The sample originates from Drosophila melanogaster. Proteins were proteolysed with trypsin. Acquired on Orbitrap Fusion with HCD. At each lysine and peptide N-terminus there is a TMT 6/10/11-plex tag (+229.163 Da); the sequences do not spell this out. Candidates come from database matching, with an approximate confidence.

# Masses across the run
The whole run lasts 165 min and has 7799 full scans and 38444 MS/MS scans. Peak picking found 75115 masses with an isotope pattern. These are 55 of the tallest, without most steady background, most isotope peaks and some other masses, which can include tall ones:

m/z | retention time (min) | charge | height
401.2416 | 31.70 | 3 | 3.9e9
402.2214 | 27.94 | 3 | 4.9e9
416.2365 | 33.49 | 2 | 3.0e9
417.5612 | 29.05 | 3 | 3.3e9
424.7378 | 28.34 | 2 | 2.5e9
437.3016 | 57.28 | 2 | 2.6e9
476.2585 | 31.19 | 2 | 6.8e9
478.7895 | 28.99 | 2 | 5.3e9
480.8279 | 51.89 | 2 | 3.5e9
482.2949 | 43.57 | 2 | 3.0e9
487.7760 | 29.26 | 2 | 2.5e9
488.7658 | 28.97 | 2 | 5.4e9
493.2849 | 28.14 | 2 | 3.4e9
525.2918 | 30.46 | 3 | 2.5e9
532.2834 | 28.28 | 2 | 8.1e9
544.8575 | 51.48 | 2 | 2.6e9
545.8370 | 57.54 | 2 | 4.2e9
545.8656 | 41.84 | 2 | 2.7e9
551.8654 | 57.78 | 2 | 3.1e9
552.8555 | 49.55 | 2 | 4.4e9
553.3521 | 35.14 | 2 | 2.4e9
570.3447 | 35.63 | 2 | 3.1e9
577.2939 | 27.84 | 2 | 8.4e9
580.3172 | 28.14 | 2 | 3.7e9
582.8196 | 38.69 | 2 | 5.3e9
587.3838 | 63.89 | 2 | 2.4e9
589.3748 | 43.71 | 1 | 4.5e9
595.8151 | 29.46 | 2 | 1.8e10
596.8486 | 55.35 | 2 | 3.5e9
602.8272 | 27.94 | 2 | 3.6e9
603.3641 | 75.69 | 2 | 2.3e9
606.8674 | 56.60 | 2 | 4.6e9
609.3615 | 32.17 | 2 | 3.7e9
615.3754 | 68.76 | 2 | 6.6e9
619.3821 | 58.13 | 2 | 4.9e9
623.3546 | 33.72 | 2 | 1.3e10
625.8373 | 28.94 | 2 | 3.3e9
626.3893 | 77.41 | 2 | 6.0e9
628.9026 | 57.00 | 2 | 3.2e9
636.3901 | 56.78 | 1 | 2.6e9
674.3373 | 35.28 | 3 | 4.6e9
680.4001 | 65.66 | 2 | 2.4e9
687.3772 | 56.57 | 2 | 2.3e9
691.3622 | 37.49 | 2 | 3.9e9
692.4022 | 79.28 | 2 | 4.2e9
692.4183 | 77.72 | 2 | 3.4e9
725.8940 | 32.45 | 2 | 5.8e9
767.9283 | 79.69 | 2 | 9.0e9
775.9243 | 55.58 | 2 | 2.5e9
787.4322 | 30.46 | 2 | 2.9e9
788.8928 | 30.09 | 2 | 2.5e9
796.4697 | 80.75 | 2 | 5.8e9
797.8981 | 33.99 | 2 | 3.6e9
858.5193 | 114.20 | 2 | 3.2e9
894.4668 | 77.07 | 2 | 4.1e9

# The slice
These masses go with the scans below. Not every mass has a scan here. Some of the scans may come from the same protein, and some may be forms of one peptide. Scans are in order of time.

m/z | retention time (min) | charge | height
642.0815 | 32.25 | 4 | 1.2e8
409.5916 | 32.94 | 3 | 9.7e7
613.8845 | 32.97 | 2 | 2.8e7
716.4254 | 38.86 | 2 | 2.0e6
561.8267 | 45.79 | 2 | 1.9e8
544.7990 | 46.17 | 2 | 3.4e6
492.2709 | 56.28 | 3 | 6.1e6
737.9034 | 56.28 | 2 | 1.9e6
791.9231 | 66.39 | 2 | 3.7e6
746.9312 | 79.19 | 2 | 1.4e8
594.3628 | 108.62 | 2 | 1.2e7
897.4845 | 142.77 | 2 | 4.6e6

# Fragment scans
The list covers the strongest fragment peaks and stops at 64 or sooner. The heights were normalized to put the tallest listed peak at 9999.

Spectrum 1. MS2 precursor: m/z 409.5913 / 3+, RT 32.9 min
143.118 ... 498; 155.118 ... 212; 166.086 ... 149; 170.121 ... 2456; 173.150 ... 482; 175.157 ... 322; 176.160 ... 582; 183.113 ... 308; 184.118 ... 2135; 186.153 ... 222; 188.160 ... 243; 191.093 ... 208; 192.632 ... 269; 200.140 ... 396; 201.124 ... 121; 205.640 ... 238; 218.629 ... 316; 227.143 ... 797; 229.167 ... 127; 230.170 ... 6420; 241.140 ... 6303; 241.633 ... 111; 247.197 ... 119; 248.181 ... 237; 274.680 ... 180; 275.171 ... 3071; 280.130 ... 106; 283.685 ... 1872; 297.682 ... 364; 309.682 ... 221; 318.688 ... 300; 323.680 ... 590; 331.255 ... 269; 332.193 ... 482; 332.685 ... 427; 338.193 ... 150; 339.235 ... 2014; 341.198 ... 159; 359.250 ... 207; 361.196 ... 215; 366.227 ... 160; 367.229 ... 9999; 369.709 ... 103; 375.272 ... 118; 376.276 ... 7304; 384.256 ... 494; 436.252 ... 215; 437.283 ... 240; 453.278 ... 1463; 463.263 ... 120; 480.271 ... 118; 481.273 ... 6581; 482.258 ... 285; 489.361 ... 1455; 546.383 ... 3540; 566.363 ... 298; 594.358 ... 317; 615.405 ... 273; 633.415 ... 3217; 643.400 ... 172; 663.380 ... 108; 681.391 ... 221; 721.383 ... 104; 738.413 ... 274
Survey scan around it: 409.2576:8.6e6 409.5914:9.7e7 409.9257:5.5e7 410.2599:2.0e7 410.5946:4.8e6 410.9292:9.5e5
Annotation: 376.276 y1 +K, 489.361 y2 +L, 546.383 y3 +G, 633.415 y4 +S, 367.229 b1 +H, 184.118 b1 2+, 481.273 b2 +N, 241.140 b2 2+, 594.358 b3 +L, 297.682 b3 2+, 681.391 b4 +S, 341.198 b4 2+, 738.413 b5 +G, 369.709 b5 2+, 359.250 y1-NH3, 615.405 y4-H2O, 463.263 b2-H2O, 663.380 b4-H2O, 332.193 b4-H2O 2+, 332.685 b4-NH3 2+, 721.383 b5-NH3, 361.196 b5-NH3 2+, 339.235 a1, 453.278 a2, 566.363 a3, 183.113 internal LS-H2O, 201.124 internal LS, 230.170 tag ion
Proposed sequence: HNLSGLK [high, 99%]
Protein: Acetyl-coenzyme A synthetase (AcCoAS, Q9VP61)

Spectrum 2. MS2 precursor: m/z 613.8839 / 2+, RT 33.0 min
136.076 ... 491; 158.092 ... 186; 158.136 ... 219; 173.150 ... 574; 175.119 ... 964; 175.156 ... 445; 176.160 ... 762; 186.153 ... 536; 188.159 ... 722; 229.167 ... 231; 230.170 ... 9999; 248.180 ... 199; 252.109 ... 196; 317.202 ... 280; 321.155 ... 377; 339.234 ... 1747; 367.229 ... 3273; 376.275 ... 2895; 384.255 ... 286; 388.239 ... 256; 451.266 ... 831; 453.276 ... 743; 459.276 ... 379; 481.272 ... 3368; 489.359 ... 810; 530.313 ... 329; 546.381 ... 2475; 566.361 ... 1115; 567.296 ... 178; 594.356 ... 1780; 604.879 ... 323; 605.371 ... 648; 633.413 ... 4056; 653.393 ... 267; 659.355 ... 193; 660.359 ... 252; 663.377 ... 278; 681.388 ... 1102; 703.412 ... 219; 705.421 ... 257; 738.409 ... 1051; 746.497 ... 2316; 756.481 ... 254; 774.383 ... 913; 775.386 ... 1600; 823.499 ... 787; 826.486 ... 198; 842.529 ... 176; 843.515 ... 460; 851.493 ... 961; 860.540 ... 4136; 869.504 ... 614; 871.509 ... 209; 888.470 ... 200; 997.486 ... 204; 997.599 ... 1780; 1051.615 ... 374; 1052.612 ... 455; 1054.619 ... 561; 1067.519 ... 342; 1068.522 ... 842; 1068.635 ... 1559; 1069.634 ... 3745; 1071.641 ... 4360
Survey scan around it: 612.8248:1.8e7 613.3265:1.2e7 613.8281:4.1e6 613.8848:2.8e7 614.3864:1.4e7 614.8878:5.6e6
Same neutral mass as scan 1, at another charge and at about the same time. The peaks in common include scan 1's b2, b3, b4, b5, y1, y2, y3 and y4.
Annotation: 376.275 y1 +K, 489.359 y2 +L, 546.381 y3 +G, 633.413 y4 +S, 746.497 y5 +L, 860.540 y6 +N, 367.229 b1 +H, 481.272 b2 +N, 594.356 b3 +L, 681.388 b4 +S, 738.409 b5 +G, 851.493 b6 +L, 842.529 y6-H2O, 843.515 y6-NH3, 663.377 b4-H2O, 339.234 a1, 453.276 a2, 566.361 a3, 653.393 a4, 823.499 a6, 604.879 prec-H2O 2+, 605.371 prec-NH3 2+, 230.170 tag ion
Proposed sequence: HNLSGLK [high, 99%]
Protein: Acetyl-coenzyme A synthetase (AcCoAS, Q9VP61)

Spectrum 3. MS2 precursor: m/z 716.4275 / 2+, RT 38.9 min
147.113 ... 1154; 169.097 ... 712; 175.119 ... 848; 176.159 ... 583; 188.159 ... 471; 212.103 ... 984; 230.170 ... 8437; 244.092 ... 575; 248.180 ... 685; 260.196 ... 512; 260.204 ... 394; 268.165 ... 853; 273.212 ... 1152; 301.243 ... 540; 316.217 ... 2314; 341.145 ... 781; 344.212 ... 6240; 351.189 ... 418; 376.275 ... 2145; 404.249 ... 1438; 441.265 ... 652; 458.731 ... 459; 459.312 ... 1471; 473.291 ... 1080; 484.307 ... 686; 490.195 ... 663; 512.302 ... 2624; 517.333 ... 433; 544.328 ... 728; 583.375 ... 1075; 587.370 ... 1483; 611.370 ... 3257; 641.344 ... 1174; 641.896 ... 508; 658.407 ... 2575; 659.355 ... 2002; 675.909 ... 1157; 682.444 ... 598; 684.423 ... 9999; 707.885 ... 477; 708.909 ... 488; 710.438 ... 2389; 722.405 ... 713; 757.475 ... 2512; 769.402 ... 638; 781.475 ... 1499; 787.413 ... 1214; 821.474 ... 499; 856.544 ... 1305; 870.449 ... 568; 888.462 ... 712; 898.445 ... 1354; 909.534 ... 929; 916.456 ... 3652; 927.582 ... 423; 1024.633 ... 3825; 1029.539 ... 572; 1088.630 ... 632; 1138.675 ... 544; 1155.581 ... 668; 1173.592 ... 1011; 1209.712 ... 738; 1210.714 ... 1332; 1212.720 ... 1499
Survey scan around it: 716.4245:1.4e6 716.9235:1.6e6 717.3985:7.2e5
Annotation: 376.275 y1 +K, 722.405 y4 +AQM(+15.99), 821.474 y5 +V, 1088.630 y8 +PAV, 344.212 b1 +N, 441.265 b2 +P, 512.302 b3 +A, 611.370 b4 +V, 710.438 b5 +V, 781.475 b6 +A, 909.534 b7 +Q, 459.312 y2-CH4SO, 587.370 y3-CH4SO, 658.407 y4-CH4SO, 757.475 y5-CH4SO, 856.544 y6-CH4SO, 927.582 y7-CH4SO, 1024.633 y8-CH4SO, 316.217 a1, 484.307 a3, 583.375 a4, 682.444 a5, 684.423 prec-CH4SO 2+, 268.165 internal PAV, 230.170 tag ion
Proposed sequence: NPAVVAQM(+15.99)K [fairly high, 90%]
Protein: alpha-glucosidase (Mal-A6, A1Z7F1)

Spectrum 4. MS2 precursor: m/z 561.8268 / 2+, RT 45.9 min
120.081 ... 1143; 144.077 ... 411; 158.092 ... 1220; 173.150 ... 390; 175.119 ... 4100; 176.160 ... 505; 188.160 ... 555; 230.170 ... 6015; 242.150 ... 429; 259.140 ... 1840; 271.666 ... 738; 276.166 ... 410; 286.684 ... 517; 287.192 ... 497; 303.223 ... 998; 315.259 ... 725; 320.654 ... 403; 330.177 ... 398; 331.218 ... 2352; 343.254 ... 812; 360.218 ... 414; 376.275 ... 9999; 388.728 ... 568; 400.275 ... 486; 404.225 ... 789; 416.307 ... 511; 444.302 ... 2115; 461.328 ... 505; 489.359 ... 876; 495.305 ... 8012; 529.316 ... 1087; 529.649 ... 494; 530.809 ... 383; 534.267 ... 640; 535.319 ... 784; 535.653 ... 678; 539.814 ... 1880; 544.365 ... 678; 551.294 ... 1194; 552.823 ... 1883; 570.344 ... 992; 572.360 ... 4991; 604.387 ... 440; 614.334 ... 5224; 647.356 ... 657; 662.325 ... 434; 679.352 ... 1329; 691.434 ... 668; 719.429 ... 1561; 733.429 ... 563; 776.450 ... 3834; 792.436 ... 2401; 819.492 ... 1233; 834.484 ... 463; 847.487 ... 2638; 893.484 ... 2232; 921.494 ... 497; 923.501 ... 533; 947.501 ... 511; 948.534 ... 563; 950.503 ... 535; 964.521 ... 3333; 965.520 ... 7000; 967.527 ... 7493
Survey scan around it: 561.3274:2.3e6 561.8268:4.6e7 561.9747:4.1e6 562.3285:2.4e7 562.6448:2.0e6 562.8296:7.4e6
Annotation: 175.119 y1 +R, 276.166 y2 +T, 404.225 y4 +GA, 551.294 y5 +F, 679.352 y6 +Q, 792.436 y7 +L, 331.218 b1 +T, 444.302 b2 +L, 572.360 b3 +Q, 719.429 b4 +F, 776.450 b5 +G, 847.487 b6 +A, 948.534 b7 +T, 158.092 y1-NH3, 259.140 y2-NH3, 330.177 y3-NH3, 534.267 y5-NH3, 662.325 y6-NH3, 303.223 a1, 416.307 a2, 544.365 a3, 691.434 a4, 819.492 a6, 552.823 prec-H2O 2+, 120.081 immonium F, 230.170 tag ion
Proposed sequence: TLQFGATR [high, 99%]
Protein: alpha-glucosidase (Mal-A6, A1Z7F1)

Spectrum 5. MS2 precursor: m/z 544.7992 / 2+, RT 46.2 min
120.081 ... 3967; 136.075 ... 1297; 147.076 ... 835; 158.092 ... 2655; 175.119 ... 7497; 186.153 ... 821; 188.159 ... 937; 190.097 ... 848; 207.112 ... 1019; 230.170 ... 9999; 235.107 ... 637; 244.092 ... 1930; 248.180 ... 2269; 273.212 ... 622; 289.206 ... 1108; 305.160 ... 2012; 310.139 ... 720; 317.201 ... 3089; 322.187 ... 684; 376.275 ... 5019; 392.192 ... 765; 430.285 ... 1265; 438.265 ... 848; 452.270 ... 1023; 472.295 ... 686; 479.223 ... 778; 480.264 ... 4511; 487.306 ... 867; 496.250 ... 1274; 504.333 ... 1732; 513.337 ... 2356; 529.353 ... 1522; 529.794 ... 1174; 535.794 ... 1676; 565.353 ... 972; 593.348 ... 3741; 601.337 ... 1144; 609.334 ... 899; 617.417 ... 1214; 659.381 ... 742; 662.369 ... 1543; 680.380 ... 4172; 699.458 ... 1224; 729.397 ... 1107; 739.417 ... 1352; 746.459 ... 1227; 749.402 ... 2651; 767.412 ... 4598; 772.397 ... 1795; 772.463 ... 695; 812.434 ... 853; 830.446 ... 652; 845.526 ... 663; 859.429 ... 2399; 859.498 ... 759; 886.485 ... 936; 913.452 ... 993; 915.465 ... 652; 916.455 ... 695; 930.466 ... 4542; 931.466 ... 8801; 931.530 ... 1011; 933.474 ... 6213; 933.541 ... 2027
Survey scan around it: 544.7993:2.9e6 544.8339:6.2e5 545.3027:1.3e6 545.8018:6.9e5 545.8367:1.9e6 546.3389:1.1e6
Annotation: 175.119 y1 +R, 322.187 y2 +F, 496.250 y4 +SS, 609.334 y5 +I, 772.397 y6 +Y, 317.201 b1 +S, 480.264 b2 +Y, 593.348 b3 +I, 680.380 b4 +S, 767.412 b5 +S, 158.092 y1-NH3, 305.160 y2-NH3, 392.192 y3-NH3, 479.223 y4-NH3, 662.369 b4-H2O, 749.402 b5-H2O, 289.206 a1, 452.270 a2, 565.353 a3, 739.417 a5, 535.794 prec-H2O 2+, 207.112 internal SF-CO, 235.107 internal SF, 120.081 immonium F, 136.075 immonium Y, 230.170 tag ion
Proposed sequence: SYISSFR [high, 99%]
Protein: Exchange protein directly activated by cAMP, isoform E (Epac, A1Z6P8)

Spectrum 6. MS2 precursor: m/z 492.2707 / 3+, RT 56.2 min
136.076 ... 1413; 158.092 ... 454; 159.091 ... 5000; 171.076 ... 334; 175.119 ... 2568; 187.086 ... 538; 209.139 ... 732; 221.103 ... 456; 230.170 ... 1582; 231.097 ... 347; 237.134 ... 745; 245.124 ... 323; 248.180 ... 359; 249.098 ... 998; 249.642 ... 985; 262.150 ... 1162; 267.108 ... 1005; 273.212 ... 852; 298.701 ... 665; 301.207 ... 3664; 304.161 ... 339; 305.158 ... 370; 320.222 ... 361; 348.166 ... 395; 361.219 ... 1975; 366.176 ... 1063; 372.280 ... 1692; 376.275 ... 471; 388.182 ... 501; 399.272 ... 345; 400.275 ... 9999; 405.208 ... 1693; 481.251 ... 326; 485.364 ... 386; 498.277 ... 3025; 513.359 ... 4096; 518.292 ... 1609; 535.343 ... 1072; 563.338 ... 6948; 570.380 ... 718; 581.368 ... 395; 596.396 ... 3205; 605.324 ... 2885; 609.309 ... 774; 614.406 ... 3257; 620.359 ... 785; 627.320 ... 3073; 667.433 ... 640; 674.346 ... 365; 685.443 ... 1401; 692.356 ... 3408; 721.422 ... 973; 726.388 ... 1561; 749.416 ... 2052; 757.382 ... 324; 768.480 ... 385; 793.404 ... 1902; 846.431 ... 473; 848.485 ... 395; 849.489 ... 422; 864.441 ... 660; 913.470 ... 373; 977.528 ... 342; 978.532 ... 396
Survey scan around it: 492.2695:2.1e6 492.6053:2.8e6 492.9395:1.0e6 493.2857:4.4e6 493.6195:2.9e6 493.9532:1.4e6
Annotation: 175.119 y1 +R, 262.150 y2 +S, 361.219 y3 +V, 498.277 y4 +H, 249.642 y4 2+, 627.320 y5 +E, 726.388 y6 +V, 301.207 b1 +A, 400.275 b2 +V, 563.338 b3 +Y, 749.416 b4 +W, 848.485 b5 +V, 977.528 b6 +E, 158.092 y1-NH3, 245.124 y2-NH3, 481.251 y4-NH3, 609.309 y5-H2O, 305.158 y5-H2O 2+, 273.212 a1, 372.280 a2, 535.343 a3, 721.422 a4, 209.139 internal HV-CO, 237.134 internal HV, 249.098 internal EH-H2O, 267.108 internal EH, 348.166 internal VEH-H2O, 366.176 internal VEH, 136.076 immonium Y, 159.091 immonium W, 230.170 tag ion, 849.489 b5 isotope, 978.532 b6 isotope
Proposed sequence: AVYWVEHVSR [high, 99%]
Protein: GM04645p (Ugt302C1, Q9VGT3)

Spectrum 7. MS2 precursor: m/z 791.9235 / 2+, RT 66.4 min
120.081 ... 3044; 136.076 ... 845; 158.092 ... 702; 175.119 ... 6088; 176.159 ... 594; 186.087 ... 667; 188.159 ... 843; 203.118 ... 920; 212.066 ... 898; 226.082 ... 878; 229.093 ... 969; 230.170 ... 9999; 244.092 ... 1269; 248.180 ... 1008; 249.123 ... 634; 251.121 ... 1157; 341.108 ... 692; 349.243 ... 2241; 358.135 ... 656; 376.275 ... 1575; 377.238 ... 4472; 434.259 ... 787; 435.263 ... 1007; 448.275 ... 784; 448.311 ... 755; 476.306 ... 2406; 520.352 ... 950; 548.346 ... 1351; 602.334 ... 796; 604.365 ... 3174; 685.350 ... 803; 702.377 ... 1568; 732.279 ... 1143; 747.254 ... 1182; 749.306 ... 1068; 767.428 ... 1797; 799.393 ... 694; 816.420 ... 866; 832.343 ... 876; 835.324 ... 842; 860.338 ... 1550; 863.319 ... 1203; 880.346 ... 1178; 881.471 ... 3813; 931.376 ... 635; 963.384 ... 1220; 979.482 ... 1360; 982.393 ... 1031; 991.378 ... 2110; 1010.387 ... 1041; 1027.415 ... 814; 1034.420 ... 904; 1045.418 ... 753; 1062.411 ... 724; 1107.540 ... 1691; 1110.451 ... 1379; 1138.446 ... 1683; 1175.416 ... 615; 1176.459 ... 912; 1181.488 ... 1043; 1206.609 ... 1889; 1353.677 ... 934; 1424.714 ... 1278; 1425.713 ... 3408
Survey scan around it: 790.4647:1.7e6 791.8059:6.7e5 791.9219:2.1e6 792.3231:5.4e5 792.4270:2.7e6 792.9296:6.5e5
Annotation: 175.119 y1 +R, 702.377 y6, 816.420 y7 +N, 979.482 y8 +Y, 1107.540 y9 +Q, 1206.609 y10 +V, 377.238 b1 +F, 476.306 b2 +V, 604.365 b3 +Q, 767.428 b4 +Y, 881.471 b5 +N, 158.092 y1-NH3, 685.350 y6-NH3, 799.393 y7-NH3, 349.243 a1, 448.311 a2, 120.081 immonium F, 136.076 immonium Y, 230.170 tag ion
Proposed sequence: FVQYNPTSLER [high, 99%]
Protein: RNA polymerase II-associated factor 1 homolog (atms, Q9VN55)

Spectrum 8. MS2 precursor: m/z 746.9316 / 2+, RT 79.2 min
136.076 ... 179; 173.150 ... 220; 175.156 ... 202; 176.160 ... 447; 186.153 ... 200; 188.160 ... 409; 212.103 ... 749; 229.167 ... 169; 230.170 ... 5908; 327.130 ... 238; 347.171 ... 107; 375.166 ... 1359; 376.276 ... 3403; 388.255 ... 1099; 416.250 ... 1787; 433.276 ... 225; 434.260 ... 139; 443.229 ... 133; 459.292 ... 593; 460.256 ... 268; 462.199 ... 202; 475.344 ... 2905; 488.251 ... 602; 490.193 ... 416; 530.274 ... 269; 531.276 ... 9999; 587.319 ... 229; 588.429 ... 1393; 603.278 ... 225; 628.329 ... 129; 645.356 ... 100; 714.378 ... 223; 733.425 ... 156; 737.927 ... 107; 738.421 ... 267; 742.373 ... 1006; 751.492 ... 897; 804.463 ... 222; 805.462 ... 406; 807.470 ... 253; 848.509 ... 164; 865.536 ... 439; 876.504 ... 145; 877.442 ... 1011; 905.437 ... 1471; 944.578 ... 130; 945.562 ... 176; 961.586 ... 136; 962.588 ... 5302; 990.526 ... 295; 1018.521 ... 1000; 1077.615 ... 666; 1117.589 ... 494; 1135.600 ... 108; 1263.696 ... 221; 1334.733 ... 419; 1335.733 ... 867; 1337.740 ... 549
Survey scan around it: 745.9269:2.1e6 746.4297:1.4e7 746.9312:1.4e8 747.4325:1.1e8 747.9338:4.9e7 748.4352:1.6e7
Annotation: 376.276 y1 +K, 475.344 y2 +V, 588.429 y3 +I, 751.492 y4 +Y, 865.536 y5 +N, 433.276 y5 2+, 962.588 y6 +P, 1077.615 y7 +D, 416.250 b1 +W, 531.276 b2 +D, 628.329 b3 +P, 742.373 b4 +N, 905.437 b5 +Y, 1018.521 b6 +I, 1117.589 b7 +V, 848.509 y5-NH3, 945.562 y6-NH3, 388.255 a1, 714.378 a4, 877.442 a5, 990.526 a6, 737.927 prec-H2O 2+, 738.421 prec-NH3 2+, 212.103 internal PN, 327.130 internal DPN, 375.166 internal PNY, 488.251 internal PNYI, 490.193 internal DPNY, 587.319 internal PNYIV, 136.076 immonium Y, 230.170 tag ion
Proposed sequence: WDPNYIVK [high, 99%]
Protein: 26-29kD-proteinase (CtsK1, Q9V3U6)

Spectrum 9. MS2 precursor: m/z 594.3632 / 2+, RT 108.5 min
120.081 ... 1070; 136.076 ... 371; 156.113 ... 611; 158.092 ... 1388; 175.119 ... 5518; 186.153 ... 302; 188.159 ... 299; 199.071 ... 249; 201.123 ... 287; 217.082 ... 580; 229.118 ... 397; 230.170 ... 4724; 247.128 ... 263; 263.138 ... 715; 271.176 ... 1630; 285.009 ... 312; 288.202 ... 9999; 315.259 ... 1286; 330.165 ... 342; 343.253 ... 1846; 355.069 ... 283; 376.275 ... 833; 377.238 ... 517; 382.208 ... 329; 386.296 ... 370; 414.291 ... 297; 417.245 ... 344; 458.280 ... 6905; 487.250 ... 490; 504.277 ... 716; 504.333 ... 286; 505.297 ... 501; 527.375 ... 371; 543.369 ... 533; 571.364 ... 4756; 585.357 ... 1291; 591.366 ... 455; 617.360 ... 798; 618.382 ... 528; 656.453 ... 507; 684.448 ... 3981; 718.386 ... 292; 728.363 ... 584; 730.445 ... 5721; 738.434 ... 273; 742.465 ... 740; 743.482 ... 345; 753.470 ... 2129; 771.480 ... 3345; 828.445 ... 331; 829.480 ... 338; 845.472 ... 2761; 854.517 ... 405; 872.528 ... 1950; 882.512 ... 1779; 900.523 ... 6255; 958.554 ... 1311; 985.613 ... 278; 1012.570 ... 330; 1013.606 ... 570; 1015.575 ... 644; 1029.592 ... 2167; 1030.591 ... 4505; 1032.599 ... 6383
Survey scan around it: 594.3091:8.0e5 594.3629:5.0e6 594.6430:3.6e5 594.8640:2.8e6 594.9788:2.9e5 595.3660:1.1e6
Annotation: 175.119 y1 +R, 288.202 y2 +L, 417.245 y3 +E, 504.277 y4 +S, 617.360 y5 +L, 730.445 y6 +L, 845.472 y7 +D, 343.253 b1 +L, 458.280 b2 +D, 571.364 b3 +L, 684.448 b4 +L, 771.480 b5 +S, 900.523 b6 +E, 1013.606 b7 +L, 158.092 y1-NH3, 271.176 y2-NH3, 487.250 y4-NH3, 828.445 y7-NH3, 753.470 b5-H2O, 882.512 b6-H2O, 315.259 a1, 543.369 a3, 656.453 a4, 743.482 a5, 872.528 a6, 985.613 a7, 585.357 prec-H2O 2+, 199.071 internal SE-H2O, 201.123 internal LS, 217.082 internal SE, 229.118 internal DL, 330.165 internal LSE, 230.170 tag ion
Proposed sequence: LDLLSELR [high, 99%]
Protein: Peroxidase (Pxd, Q01603)

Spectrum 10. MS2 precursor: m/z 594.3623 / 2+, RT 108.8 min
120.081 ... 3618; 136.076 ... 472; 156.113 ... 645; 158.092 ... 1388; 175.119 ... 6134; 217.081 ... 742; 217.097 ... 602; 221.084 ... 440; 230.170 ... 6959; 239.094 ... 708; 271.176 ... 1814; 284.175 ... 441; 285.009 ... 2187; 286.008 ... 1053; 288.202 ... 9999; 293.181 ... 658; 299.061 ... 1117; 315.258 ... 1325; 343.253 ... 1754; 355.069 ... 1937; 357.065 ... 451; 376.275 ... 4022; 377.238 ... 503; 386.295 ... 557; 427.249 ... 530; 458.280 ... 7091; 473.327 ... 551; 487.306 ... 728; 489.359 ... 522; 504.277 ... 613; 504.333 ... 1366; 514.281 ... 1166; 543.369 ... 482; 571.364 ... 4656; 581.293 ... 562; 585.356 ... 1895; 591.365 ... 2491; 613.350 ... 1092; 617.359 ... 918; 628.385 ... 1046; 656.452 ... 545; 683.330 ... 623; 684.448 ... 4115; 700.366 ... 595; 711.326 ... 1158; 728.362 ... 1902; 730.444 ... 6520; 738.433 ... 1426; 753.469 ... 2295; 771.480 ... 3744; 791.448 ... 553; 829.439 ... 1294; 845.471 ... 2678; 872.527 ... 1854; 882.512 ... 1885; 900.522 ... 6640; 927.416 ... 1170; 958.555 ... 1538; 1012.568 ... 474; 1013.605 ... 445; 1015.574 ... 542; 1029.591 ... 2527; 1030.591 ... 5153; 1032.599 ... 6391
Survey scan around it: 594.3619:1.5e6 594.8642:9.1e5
The same precursor as scan 9 and at about the same time. Shared peaks include scan 9's b6, b7, y1, y2, y4, y5, y6 and y7.
Annotation: 175.119 y1 +R, 288.202 y2 +L, 504.277 y4 +SE, 617.359 y5 +L, 730.444 y6 +L, 845.471 y7 +D, 343.253 b1 +L, 458.280 b2 +D, 571.364 b3 +L, 684.448 b4 +L, 771.480 b5 +S, 900.522 b6 +E, 1013.605 b7 +L, 158.092 y1-NH3, 271.176 y2-NH3, 753.469 b5-H2O, 882.512 b6-H2O, 315.258 a1, 543.369 a3, 656.452 a4, 872.527 a6, 585.356 prec-H2O 2+, 217.081 internal SE, 230.170 tag ion
Proposed sequence: LDLLSELR [high, 99%]
Protein: Peroxidase (Pxd, Q01603)

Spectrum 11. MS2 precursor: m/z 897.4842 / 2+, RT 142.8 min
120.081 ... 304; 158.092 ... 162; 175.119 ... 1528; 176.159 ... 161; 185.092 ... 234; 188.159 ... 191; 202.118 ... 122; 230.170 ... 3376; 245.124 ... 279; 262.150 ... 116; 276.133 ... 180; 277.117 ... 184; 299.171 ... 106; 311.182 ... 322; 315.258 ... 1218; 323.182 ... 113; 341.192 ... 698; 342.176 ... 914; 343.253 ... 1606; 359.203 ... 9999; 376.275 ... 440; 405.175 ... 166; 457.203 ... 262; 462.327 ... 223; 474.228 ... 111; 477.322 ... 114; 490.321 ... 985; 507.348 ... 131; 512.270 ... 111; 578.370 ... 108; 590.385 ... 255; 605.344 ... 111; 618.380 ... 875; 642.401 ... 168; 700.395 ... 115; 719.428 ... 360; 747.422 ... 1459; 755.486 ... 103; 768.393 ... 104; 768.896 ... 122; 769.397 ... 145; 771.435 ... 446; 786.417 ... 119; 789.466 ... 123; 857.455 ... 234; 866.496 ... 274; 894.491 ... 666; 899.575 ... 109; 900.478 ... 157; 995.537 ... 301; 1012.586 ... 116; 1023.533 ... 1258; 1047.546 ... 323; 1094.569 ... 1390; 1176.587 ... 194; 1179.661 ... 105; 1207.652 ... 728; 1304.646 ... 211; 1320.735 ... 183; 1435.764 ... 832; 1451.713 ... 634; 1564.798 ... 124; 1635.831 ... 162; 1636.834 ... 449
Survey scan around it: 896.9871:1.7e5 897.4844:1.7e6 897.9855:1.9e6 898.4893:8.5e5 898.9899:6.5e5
Annotation: 175.119 y1 +R, 262.150 y2 +S, 359.203 y3 +P, 474.228 y4 +D, 700.395 y6 +LI, 771.435 y7 +A, 900.478 y8 +E, 1047.546 y9 +F, 1176.587 y10 +E, 1304.646 y11 +Q, 1451.713 y12 +F, 343.253 b1 +I, 490.321 b2 +F, 618.380 b3 +Q, 747.422 b4 +E, 894.491 b5 +F, 1023.533 b6 +E, 1094.569 b7 +A, 1207.652 b8 +L, 1320.735 b9 +I, 1435.764 b10 +D, 158.092 y1-NH3, 245.124 y2-NH3, 341.192 y3-H2O, 342.176 y3-NH3, 457.203 y4-NH3, 315.258 a1, 462.327 a2, 590.385 a3, 719.428 a4, 866.496 a5, 995.537 a6, 1179.661 a8, 185.092 internal PS, 276.133 internal FQ, 277.117 internal EF, 405.175 internal FQE, 120.081 immonium F, 230.170 tag ion
Proposed sequence: IFQEFEALIDPSR [high, 99%]
Protein: Exchange protein directly activated by cAMP, isoform E (Epac, A1Z6P8)

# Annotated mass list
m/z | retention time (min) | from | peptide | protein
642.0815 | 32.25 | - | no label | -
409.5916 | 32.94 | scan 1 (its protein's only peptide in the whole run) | HNLSGLK | AcCoAS (rests on one peptide)
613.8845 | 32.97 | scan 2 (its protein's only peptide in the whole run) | HNLSGLK | AcCoAS (rests on one peptide)
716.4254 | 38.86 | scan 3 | NPAVVAQM(+15.99)K | Mal-A6
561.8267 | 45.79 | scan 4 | TLQFGATR | Mal-A6
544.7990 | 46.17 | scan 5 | SYISSFR | Epac
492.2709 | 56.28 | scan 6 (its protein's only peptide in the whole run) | AVYWVEHVSR | Ugt302C1 (rests on one peptide)
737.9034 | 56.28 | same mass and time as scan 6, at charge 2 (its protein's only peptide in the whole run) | AVYWVEHVSR | Ugt302C1 (rests on one peptide)
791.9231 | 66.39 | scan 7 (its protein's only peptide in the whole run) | FVQYNPTSLER | atms (rests on one peptide)
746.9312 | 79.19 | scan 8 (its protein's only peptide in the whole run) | WDPNYIVK | CtsK1 (rests on one peptide)
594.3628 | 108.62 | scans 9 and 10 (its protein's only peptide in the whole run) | LDLLSELR | Pxd (rests on one peptide)
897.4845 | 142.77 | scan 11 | IFQEFEALIDPSR | Epac

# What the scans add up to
- Scans 3 and 4: 2 peptides of alpha-glucosidase (Mal-A6, A1Z7F1). These scans cover residues 217-225 and 512-519 of its 601 residues.
- Scans 5 and 11: 2 peptides of Exchange protein directly activated by cAMP, isoform E (Epac, A1Z6P8). These scans cover residues 887-899 and 979-985 of its 1006 residues.